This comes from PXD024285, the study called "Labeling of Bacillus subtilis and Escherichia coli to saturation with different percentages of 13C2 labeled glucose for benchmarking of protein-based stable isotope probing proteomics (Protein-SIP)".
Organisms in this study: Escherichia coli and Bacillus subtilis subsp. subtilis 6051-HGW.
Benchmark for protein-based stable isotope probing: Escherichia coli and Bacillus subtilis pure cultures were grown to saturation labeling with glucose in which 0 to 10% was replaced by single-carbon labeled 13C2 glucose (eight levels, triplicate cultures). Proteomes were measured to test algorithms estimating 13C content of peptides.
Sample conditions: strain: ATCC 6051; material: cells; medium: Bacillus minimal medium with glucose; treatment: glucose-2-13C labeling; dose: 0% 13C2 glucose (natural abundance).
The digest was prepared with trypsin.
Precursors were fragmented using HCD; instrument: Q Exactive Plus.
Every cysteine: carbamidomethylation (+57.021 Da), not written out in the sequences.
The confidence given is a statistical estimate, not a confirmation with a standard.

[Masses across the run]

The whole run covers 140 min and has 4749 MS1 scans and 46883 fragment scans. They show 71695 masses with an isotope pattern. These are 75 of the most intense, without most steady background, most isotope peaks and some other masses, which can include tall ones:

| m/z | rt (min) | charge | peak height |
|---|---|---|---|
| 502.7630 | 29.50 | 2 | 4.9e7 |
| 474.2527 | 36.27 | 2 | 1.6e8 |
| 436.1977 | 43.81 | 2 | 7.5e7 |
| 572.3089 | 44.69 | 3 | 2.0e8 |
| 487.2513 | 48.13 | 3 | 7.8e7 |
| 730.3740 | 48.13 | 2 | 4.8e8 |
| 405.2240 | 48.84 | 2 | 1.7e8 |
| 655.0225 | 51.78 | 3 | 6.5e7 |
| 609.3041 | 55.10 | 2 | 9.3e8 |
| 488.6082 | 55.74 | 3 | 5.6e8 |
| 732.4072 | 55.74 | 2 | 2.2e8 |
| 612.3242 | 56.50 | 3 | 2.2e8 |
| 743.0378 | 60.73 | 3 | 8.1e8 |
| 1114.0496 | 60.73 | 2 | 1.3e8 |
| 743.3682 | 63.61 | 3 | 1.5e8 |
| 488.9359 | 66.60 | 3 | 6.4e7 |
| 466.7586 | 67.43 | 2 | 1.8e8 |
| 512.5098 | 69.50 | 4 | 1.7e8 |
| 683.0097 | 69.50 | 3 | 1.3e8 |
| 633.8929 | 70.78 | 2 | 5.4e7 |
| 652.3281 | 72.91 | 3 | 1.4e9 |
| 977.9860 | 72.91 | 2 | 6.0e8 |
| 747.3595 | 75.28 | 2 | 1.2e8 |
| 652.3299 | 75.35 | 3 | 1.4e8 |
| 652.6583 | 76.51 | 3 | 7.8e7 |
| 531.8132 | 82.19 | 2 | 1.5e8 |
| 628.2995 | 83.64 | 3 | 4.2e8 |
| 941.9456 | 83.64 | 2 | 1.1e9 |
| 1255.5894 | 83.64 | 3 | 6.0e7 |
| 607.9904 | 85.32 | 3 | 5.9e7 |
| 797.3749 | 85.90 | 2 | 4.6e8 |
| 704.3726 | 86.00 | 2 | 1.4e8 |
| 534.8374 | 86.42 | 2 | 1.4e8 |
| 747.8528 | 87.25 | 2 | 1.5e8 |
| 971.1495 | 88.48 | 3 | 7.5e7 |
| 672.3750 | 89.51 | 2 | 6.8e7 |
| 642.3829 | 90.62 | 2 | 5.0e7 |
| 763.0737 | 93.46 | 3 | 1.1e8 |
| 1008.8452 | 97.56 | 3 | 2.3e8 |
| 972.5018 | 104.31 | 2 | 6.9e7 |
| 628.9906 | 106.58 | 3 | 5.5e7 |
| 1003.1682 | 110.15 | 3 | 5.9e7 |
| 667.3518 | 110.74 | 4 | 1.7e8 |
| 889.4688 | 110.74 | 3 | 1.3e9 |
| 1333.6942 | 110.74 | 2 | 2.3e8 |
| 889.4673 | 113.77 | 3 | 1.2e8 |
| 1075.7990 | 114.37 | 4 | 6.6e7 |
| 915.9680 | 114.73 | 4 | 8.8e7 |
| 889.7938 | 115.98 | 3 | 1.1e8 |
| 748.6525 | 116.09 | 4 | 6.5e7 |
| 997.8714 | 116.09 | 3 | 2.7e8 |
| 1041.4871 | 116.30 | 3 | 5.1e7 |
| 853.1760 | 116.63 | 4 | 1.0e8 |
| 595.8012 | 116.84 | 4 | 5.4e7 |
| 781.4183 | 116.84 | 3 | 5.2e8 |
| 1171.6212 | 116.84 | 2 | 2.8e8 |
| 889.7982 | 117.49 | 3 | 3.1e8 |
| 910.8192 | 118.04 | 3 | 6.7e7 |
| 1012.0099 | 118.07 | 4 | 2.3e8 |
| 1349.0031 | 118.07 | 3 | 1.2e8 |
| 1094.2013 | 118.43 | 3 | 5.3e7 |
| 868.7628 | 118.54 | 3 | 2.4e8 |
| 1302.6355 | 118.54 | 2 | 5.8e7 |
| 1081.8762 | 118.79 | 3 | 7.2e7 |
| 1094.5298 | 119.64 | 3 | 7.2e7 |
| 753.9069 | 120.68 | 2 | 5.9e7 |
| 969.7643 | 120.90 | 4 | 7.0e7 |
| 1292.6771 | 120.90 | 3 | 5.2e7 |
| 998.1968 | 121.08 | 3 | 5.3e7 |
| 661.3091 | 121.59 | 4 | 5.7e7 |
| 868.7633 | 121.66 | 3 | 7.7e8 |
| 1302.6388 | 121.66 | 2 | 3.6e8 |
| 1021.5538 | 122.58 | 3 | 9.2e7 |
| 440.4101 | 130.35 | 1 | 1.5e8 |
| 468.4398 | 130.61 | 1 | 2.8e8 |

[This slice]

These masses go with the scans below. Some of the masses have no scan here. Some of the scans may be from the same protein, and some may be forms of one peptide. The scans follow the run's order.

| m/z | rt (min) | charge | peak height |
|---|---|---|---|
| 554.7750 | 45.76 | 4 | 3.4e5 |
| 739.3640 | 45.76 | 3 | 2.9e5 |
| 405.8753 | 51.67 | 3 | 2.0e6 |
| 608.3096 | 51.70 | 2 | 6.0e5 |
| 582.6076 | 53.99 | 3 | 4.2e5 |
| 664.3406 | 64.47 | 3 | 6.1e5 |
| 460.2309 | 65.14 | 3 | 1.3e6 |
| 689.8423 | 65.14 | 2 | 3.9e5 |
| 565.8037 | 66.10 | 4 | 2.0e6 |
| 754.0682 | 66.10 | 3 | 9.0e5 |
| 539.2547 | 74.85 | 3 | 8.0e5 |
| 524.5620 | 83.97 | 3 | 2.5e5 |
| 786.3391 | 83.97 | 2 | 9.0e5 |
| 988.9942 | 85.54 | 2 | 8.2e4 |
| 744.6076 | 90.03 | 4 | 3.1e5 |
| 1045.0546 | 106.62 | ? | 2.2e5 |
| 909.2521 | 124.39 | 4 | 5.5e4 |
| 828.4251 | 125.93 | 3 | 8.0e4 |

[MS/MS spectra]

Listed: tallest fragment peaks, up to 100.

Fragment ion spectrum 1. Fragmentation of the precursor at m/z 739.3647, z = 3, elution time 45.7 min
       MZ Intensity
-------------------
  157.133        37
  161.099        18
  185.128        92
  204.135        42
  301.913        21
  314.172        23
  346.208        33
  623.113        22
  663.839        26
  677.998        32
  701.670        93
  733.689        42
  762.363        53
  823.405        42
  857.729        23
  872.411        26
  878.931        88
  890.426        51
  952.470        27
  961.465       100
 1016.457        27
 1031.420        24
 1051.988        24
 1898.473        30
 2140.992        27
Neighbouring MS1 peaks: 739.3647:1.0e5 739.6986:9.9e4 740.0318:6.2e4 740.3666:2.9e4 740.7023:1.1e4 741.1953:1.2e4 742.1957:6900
Rank 1: IAEEQGKDAANKAQSEAEAAGK (probable, 90%)
From: Isocitrate dehydrogenase [NADP] (icd, P39126)
Peak identities: 157.133 = a2, 185.128 = b2, 204.135 = y2, 314.172 = b3, 346.208 = y4, 663.839 = b13++, 701.670 = y21+++, 733.689 = prec-NH3+++, 762.363 = y8, 823.405 = y17++, 872.411 = y9-H2O, 878.931 = y18-NH3++, 890.426 = y9, 961.465 = y10, 1051.988 = y21++

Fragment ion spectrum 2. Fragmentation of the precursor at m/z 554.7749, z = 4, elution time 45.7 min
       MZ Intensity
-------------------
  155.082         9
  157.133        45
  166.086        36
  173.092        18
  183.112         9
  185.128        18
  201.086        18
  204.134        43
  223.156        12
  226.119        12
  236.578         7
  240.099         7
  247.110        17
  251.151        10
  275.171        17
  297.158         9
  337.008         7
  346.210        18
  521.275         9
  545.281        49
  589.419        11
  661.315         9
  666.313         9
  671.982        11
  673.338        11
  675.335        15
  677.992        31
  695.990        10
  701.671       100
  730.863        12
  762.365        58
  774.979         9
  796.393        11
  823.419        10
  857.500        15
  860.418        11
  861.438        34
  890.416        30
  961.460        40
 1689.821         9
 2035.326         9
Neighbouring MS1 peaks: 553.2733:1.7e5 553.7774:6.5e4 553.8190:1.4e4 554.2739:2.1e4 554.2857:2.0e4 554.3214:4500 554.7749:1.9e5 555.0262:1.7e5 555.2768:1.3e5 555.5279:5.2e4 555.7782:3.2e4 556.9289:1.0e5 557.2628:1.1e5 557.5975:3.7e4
The same neutral mass as scan 1, at another charge and at about the same time. The peaks in common include that scan's b2, y2, y4, y8, y9, y10, y17++ and y21+++.
Rank 1: IAEEQGKDAANKAQSEAEAAGK (confident, 99%)
From: Isocitrate dehydrogenase [NADP] (icd, P39126)
Peak identities: 157.133 = a2, 173.092 = int(AE-CO), 185.128 = b2, 201.086 = int(AE), 204.134 = y2, 275.171 = y3, 346.210 = y4, 545.281 = y11++, 673.338 = y14++, 675.335 = y7, 677.992 = y20+++, 701.671 = y21+++, 730.863 = y15++, 762.365 = y8, 823.419 = y17++, 890.416 = y9, 961.460 = y10

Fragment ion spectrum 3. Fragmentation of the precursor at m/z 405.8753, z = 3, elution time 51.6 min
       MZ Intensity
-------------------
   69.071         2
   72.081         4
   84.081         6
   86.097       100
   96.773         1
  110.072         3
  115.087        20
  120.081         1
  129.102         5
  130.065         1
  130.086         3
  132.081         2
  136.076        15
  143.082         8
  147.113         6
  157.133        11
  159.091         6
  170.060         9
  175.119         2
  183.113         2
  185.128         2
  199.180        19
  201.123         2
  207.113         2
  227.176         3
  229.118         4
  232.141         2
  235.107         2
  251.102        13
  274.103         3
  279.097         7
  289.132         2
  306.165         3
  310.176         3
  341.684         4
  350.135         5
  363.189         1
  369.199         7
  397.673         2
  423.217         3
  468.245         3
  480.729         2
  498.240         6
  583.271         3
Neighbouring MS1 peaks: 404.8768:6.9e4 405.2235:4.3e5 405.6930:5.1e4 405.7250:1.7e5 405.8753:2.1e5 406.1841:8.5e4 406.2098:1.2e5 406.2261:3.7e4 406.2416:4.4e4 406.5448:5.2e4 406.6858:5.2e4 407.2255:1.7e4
Rank 1: AAIDYAIEHGR (confident, 99%)
From: Isocitrate dehydrogenase [NADP] (icd, P39126)
Peak identities: 86.097 = L/I immonium, 110.072 = H immonium, 115.087 = a2, 136.076 = Y immonium, 143.082 = b2, 157.133 = int(AI-CO), 175.119 = y1, 185.128 = int(AI), 201.123 = int(ID-CO), 207.113 = int(YA-CO), 229.118 = int(ID), 232.141 = y2, 235.107 = int(YA), 251.102 = int(DY-CO), 279.097 = int(DY), 306.165 = y5++, 341.684 = y6++, 350.135 = int(DYA), 369.199 = y3, 423.217 = y7++, 480.729 = y8++, 498.240 = y4

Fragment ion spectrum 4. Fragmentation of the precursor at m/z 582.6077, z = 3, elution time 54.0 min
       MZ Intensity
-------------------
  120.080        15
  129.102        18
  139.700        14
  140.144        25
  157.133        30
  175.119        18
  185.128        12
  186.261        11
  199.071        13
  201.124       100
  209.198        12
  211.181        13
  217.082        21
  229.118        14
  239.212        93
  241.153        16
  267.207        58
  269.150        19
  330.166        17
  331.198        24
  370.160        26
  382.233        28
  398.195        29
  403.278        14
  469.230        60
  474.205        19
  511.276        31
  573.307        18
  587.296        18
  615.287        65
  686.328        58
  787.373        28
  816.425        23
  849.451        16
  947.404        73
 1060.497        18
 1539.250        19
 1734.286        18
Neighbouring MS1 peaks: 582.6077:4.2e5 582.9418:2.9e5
Rank 1: VEQSELLCTATDSHR (confident, 99%)
From: Beta sliding clamp (dnaN, P05649)
Peak identities: 175.119 = y1, 201.124 = a2, 229.118 = b2, 330.166 = int(SEL), 474.205 = y8++, 587.296 = y10++, 615.287 = y5, 686.328 = b6, 787.373 = y7, 947.404 = y8, 1060.497 = b9

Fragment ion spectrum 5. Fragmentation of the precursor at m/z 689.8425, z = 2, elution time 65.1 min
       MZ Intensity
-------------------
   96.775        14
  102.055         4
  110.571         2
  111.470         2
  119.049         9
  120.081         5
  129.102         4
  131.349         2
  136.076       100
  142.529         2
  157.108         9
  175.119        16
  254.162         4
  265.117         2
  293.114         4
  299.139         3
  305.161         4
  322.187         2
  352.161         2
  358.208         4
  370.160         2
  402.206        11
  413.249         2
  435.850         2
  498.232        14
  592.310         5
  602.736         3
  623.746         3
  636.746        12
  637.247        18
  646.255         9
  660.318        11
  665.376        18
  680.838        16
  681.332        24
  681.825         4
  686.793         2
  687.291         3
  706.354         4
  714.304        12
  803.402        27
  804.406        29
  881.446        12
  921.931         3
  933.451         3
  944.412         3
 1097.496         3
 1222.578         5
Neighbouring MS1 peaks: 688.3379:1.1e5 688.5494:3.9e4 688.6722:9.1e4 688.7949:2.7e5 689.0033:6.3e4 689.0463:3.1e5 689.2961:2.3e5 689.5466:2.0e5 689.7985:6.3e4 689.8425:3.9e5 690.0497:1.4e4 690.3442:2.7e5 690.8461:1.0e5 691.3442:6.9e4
Rank 1: RPEDTDMVIFR (confident, 99%)
From: Isocitrate dehydrogenase [NADP] (icd, P39126)
Peak identities: 102.055 = E immonium, 120.081 = F immonium, 157.108 = y1-H2O, 175.119 = y1, 254.162 = b2, 305.161 = y2-NH3, 322.187 = y2, 498.232 = b4, 665.376 = y5, 680.838 = prec-H2O++, 681.332 = prec-NH3++, 714.304 = b6, 881.446 = y7, 944.412 = b8, 1222.578 = y10

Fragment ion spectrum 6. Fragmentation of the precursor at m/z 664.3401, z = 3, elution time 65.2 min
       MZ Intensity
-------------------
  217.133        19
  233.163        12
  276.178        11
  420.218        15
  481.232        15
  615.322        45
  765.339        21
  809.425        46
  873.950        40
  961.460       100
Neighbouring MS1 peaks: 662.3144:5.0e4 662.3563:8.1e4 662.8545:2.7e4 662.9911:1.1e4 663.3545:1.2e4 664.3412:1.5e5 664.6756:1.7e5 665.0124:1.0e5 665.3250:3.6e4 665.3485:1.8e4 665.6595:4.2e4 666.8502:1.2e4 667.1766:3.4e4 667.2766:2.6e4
Rank 1: FPETSGIGIKPVSEEGTSR (probable, 90%)
From: Isocitrate dehydrogenase [NADP] (icd, P39126)
Peak identities: 217.133 = a2, 420.218 = y4, 481.232 = y9++, 615.322 = y18+++, 765.339 = y7, 809.425 = y16++, 873.950 = y17++, 961.460 = y9

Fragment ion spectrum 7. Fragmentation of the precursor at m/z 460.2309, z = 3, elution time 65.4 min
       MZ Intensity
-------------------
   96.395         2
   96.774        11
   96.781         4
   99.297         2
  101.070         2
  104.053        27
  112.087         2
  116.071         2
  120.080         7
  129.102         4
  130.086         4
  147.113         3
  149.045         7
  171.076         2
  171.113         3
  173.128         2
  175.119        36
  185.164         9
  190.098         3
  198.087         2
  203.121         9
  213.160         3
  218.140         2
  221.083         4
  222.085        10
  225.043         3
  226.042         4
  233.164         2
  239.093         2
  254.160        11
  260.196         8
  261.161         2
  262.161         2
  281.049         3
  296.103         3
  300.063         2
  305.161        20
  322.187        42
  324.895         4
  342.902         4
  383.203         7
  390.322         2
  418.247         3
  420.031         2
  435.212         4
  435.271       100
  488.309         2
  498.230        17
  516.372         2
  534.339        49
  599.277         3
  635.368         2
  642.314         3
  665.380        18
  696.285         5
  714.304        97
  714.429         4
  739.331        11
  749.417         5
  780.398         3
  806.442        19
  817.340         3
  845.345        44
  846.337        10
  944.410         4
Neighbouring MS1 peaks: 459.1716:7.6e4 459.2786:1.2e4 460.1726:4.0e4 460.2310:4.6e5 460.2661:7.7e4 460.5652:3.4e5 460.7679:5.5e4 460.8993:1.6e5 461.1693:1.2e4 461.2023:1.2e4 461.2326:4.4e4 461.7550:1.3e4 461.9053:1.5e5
The same neutral mass as scan 5, at another charge and at about the same time. Shared peaks include that scan's b2, b4, b6, b8, y1, y2 and y5.
Rank 1: RPEDTDMVIFR (confident, 99%)
From: Isocitrate dehydrogenase [NADP] (icd, P39126)
Peak identities: 104.053 = M immonium, 112.087 = R-NH3 immonium, 120.080 = F immonium, 175.119 = y1, 185.164 = int(VI-CO), 213.160 = int(VI), 218.140 = y3++, 233.164 = int(IF-CO), 254.160 = b2, 261.161 = int(IF), 305.161 = y2-NH3, 322.187 = y2, 383.203 = b3, 418.247 = y3-NH3, 435.271 = y3, 498.230 = b4, 534.339 = y4, 599.277 = b5, 665.380 = y5, 714.304 = b6, 845.345 = b7, 944.410 = b8

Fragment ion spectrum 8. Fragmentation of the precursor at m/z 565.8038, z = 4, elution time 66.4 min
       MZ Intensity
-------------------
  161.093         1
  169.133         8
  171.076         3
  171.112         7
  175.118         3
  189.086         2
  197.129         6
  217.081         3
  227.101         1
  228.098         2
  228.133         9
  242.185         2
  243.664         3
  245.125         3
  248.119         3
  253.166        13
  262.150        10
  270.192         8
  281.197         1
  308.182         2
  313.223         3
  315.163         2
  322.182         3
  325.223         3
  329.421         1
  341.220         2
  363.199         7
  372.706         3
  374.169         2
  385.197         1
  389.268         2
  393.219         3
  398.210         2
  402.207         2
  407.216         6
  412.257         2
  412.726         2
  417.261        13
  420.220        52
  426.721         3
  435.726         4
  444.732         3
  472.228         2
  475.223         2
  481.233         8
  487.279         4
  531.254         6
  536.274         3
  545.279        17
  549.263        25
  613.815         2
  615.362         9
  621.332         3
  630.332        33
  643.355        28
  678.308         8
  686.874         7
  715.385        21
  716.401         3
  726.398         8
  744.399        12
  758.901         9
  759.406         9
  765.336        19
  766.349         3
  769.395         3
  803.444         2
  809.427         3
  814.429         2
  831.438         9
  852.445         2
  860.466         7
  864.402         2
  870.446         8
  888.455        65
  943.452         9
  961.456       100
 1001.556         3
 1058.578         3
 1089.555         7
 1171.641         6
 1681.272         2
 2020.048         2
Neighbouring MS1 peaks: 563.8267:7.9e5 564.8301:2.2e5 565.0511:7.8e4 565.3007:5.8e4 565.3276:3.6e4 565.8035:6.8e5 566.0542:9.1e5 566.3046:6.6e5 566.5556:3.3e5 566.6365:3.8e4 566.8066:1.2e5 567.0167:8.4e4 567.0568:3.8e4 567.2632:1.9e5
Against scan 6, this peptide measures about 269.19 Da heavier. Shared peaks include that scan's y4, y7, y9, y9++ and y16++.
Rank 1: IRFPETSGIGIKPVSEEGTSR (confident, 99%)
From: Isocitrate dehydrogenase [NADP] (icd, P39126)
Peak identities: 161.093 = int(TS-CO), 169.133 = int(PV-CO), 171.076 = int(TS-H2O), 171.112 = int(GI), 175.118 = y1, 189.086 = int(TS), 197.129 = int(PV), 217.081 = int(SE), 227.101 = int(PE), 228.133 = int(GIG), 242.185 = int(IK), 245.125 = y2-NH3, 253.166 = b2-NH3, 262.150 = y2, 270.192 = b2, 322.182 = b5++, 325.223 = int(KPV), 341.220 = int(GIGI), 363.199 = y3, 372.706 = b6++, 374.169 = y7-H2O++, 389.268 = a3, 402.207 = y4-H2O, 407.216 = b7-H2O++, 412.257 = int(KPVS), 417.261 = b3, 420.220 = y4, 435.726 = b8-H2O++, 444.732 = b8++, 472.228 = y9-H2O++, 481.233 = y9++, 531.254 = y5-H2O, 536.274 = y10-H2O++, 545.279 = y10++, 549.263 = y5, 615.362 = a5, 621.332 = y12-H2O++, 630.332 = y12++, 643.355 = b5, 678.308 = y6, 686.874 = y13++, 715.385 = y14++, 726.398 = b6-H2O, 744.399 = b6, 758.901 = y15++, 759.406 = y15++ 13C, 765.336 = y7, 803.444 = a7, 809.427 = y16++, 831.438 = b7, 860.466 = a8, 864.402 = y8, 870.446 = b8-H2O, 888.455 = b8, 943.452 = y9-H2O, 961.456 = y9, 1089.555 = y10, 1171.641 = b11

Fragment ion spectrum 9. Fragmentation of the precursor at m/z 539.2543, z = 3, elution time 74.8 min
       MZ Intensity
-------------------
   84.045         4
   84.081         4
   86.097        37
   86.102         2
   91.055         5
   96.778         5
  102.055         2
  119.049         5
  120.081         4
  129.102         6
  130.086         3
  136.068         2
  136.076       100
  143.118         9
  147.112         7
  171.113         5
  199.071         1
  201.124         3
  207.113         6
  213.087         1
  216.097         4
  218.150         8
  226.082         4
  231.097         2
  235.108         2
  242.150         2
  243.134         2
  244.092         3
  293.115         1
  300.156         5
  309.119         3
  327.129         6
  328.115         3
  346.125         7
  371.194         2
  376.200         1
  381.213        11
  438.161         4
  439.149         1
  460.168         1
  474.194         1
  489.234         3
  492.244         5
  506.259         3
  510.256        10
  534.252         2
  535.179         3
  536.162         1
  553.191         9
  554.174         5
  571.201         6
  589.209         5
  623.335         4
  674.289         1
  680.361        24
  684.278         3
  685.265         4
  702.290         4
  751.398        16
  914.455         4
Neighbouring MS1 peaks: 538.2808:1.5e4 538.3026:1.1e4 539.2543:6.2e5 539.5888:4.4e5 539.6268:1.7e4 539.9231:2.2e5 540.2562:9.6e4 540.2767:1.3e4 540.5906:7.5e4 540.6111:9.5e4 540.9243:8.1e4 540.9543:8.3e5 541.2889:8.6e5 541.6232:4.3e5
Rank 1: ENTEDIYAGIEYAK (confident, 99%)
From: Isocitrate dehydrogenase [NADP] (icd, P39126)
Peak identities: 84.045 = E-H2O immonium, 84.081 = K-NH3 immonium, 86.097 = L/I immonium, 102.055 = a1, 129.102 = y1-H2O, 130.086 = y1-NH3, 136.076 = Y immonium, 143.118 = int(GI-CO), 147.112 = y1, 171.113 = int(GI), 201.124 = y2-NH3, 207.113 = int(YA-CO), 213.087 = int(TE-H2O), 216.097 = a2, 218.150 = y2, 226.082 = b2-H2O, 231.097 = int(TE), 235.108 = int(YA), 242.150 = int(AGI), 243.134 = int(IE), 244.092 = b2, 293.115 = int(EY), 300.156 = int(GIE), 327.129 = b3-H2O, 328.115 = b3-NH3, 346.125 = int(TED), 371.194 = int(AGIE), 376.200 = y7++, 381.213 = y3, 460.168 = int(NTED), 492.244 = y4-H2O, 510.256 = y4, 571.201 = b5-H2O, 589.209 = b5, 623.335 = y5, 680.361 = y6, 684.278 = b6-H2O, 685.265 = b6-NH3, 702.290 = b6, 751.398 = y7, 914.455 = y8

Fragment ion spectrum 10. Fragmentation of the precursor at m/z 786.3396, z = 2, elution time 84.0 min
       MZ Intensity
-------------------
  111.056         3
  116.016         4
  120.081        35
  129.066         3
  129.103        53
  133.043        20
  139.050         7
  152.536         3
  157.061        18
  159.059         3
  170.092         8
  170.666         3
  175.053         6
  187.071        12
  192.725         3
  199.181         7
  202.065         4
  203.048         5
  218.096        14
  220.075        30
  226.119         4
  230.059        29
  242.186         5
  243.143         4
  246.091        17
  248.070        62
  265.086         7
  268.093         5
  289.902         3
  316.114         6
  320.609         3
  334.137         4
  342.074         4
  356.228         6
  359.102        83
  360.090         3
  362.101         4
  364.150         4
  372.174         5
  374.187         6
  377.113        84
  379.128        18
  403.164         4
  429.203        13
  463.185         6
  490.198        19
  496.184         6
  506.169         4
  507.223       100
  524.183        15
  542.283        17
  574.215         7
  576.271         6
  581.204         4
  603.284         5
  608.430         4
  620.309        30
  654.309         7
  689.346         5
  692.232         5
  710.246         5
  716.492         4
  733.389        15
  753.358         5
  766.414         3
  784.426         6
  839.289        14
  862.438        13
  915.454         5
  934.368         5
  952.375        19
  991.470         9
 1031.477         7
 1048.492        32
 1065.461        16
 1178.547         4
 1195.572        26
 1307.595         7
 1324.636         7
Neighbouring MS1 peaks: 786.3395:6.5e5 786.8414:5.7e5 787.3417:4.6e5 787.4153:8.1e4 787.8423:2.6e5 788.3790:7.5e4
Rank 1: CSEFGEELIKNMD (confident, 99%)
From: Isocitrate dehydrogenase [NADP] (icd, P39126)
Peak identities: 120.081 = F immonium, 133.043 = a1, 187.071 = int(GE), 218.096 = int(NM-CO), 220.075 = a2, 230.059 = b2-H2O, 242.186 = int(IK), 246.091 = int(NM), 248.070 = b2, 265.086 = y2, 316.114 = int(GEE), 356.228 = int(IKN), 359.102 = b3-H2O, 362.101 = y3-NH3, 364.150 = int(SEF), 372.174 = int(EEL), 374.187 = int(KNM), 377.113 = b3, 379.128 = y3, 463.185 = int(EFGE), 490.198 = y4-NH3, 496.184 = a4, 506.169 = b4-H2O, 507.223 = y4, 524.183 = b4, 581.204 = b5, 603.284 = y5-NH3, 620.309 = y5, 654.309 = b11++, 692.232 = b6-H2O, 710.246 = b6, 733.389 = y6, 839.289 = b7, 862.438 = y7, 934.368 = b8-H2O, 952.375 = b8, 991.470 = y8, 1031.477 = y9-NH3, 1048.492 = y9, 1065.461 = b9, 1178.547 = y10-NH3, 1195.572 = y10, 1307.595 = b11

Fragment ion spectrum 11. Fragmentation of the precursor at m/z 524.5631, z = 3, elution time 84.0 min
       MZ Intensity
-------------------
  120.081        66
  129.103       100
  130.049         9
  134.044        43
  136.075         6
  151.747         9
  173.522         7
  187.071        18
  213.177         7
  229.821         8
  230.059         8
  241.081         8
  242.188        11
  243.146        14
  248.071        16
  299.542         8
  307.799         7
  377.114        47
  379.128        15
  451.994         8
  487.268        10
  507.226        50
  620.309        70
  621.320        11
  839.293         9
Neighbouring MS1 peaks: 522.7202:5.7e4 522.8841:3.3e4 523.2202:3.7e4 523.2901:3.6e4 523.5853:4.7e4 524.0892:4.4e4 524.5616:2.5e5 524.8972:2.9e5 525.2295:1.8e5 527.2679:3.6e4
The same neutral mass as scan 10, at another charge and at about the same time. The peaks in common include scan 10's b2, b3, b7, y3, y4 and y5.
Rank 1: CSEFGEELIKNMD (confident, 99%)
From: Isocitrate dehydrogenase [NADP] (icd, P39126)
Peak identities: 120.081 = F immonium, 134.044 = y1, 187.071 = int(GE), 230.059 = b2-H2O, 242.188 = int(IK), 243.146 = int(KN), 248.071 = b2, 377.114 = b3, 379.128 = y3, 487.268 = int(IKNM), 507.226 = y4, 620.309 = y5, 839.293 = b7

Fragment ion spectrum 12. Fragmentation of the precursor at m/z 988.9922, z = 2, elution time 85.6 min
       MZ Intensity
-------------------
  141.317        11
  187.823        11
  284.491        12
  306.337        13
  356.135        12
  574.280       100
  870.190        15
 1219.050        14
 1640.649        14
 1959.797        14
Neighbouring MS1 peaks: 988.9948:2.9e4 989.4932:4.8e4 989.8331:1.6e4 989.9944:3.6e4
Rank 1: LLDGNYPDTTSLIPQDSK (possible, 60%)
From: Beta sliding clamp (dnaN, P05649), if the peptide is right
Peak identities: 574.280 = y5

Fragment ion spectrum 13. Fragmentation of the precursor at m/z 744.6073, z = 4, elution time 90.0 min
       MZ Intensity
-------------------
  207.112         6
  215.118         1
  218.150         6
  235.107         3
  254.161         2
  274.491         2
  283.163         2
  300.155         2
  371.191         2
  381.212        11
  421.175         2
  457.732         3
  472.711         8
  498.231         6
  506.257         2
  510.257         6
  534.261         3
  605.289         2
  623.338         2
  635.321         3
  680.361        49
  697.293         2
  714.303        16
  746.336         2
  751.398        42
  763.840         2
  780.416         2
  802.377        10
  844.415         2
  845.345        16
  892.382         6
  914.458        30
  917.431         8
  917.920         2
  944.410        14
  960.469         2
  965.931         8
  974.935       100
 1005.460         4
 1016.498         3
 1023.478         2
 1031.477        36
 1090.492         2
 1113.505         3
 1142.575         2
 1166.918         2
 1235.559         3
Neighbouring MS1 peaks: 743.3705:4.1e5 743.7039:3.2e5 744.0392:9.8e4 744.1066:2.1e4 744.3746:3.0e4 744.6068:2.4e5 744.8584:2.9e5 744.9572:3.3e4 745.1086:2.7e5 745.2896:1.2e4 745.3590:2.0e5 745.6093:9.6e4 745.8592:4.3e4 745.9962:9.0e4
Against scan 9, this peptide measures about 1359.66 Da heavier. Shared peaks include scan 9's y2, y3, y4, y5, y6, y7 and y8.
Rank 1: RPEDTDMVIFRENTEDIYAGIEYAK (confident, 99%)
From: Isocitrate dehydrogenase [NADP] (icd, P39126)
Peak identities: 207.112 = int(YA-CO), 218.150 = y2, 235.107 = int(YA), 254.161 = b2, 300.155 = int(GIE), 371.191 = int(AGIE), 381.212 = y3, 457.732 = y8++, 472.711 = b8++, 498.231 = b4, 510.257 = y4, 623.338 = y5, 680.361 = y6, 714.303 = b6, 751.398 = y7, 802.377 = b13++, 845.345 = b7, 914.458 = y8, 917.431 = b15++, 944.410 = b8, 965.931 = b16-H2O++, 974.935 = b16++, 1016.498 = y17++, 1031.477 = b17++, 1142.575 = y10

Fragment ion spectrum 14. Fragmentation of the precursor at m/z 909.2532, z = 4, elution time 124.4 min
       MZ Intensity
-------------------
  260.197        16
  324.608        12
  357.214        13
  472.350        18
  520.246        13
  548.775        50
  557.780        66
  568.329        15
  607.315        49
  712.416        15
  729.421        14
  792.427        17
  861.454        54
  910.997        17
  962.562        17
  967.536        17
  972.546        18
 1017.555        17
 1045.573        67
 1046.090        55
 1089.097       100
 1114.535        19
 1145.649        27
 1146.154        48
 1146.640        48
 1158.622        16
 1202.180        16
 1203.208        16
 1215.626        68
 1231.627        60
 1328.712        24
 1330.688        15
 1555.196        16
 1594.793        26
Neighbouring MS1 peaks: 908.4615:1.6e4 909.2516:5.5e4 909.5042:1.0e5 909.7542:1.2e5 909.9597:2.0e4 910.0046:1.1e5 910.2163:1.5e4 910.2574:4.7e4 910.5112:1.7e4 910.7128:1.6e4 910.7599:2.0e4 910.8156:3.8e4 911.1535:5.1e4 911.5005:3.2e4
Rank 1: YAGLDKVNPSSVILSGVLLLEHLGWNEAADLVIK (probable, 90%)
From: Isocitrate dehydrogenase [NADP] (icd, P39126)
Peak identities: 260.197 = y2, 357.214 = int(LDK), 472.350 = y4, 520.246 = b5, 557.780 = b11-H2O++, 607.315 = b12-H2O++, 712.416 = y7-NH3, 792.427 = b16-H2O++, 861.454 = b8, 910.997 = y16++, 967.536 = y17++, 972.546 = y9, 1045.573 = y19++, 1089.097 = y20++, 1114.535 = b11-H2O, 1145.649 = y21++, 1146.154 = y21++ 13C, 1158.622 = y10, 1202.180 = y22++, 1215.626 = y11, 1231.627 = b12, 1328.712 = y12, 1594.793 = y14

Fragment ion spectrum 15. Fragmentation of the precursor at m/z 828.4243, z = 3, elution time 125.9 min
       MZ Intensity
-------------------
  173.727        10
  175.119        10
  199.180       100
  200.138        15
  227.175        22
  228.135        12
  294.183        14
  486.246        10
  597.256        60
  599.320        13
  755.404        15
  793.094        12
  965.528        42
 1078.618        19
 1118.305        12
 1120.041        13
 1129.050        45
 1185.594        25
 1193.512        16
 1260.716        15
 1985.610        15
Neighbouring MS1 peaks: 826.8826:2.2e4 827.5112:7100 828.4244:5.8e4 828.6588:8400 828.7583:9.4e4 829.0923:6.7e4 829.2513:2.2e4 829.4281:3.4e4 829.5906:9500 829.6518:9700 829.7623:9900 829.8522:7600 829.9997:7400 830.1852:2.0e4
Rank 1: ILDDNQELVDIVITETQVLFK + a calcium ion in place of two protons (+37.947 Da) (site open) (possible, 40%)
From: Beta sliding clamp (dnaN, P05649), if the peptide is right
Peak identities: 199.180 = a2, 200.138 = int(QV-CO), 227.175 = b2, 228.135 = int(QV), 294.183 = y2, 965.528 = y8, 1078.618 = y9, 1120.041 = y19-H2O++, 1129.050 = y19++, 1185.594 = y20++, 1193.512 = b10

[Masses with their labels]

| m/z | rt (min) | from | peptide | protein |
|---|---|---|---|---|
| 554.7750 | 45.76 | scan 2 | IAEEQGKDAANKAQSEAEAAGK | icd |
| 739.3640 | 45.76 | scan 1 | IAEEQGKDAANKAQSEAEAAGK | icd |
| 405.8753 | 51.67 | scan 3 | AAIDYAIEHGR | icd |
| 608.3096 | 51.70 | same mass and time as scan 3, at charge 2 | AAIDYAIEHGR | icd |
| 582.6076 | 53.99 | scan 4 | VEQSELLCTATDSHR | dnaN |
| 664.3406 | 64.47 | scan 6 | FPETSGIGIKPVSEEGTSR | icd |
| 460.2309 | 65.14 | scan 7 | RPEDTDMVIFR | icd |
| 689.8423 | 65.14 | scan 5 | RPEDTDMVIFR | icd |
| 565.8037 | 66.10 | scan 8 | IRFPETSGIGIKPVSEEGTSR | icd |
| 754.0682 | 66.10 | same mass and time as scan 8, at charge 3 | IRFPETSGIGIKPVSEEGTSR | icd |
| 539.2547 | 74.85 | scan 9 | ENTEDIYAGIEYAK | icd |
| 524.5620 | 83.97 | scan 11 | CSEFGEELIKNMD | icd |
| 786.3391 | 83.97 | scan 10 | CSEFGEELIKNMD | icd |
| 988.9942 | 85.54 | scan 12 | LLDGNYPDTTSLIPQDSK (uncertain) | dnaN, if the peptide is right |
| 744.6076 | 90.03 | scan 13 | RPEDTDMVIFRENTEDIYAGIEYAK | icd |
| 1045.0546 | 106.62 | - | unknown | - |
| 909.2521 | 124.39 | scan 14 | YAGLDKVNPSSVILSGVLLLEHLGWNEAADLVIK | icd |
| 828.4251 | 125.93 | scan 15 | ILDDNQELVDIVITETQVLFK and a calcium ion in place of two protons (+37.947 Da), position not fixed by the fragments (only a guess) | dnaN, if the peptide is right |

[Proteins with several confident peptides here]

- Scans 1, 2, 3, 5, 6, 7, 8, 9, 10, 11, 13 and 14: 9 peptides of Isocitrate dehydrogenase [NADP] (icd, P39126). These scans cover residues 134-158, 179-199, 203-213, 257-278, 351-384 and 411-423 of its 423 residues.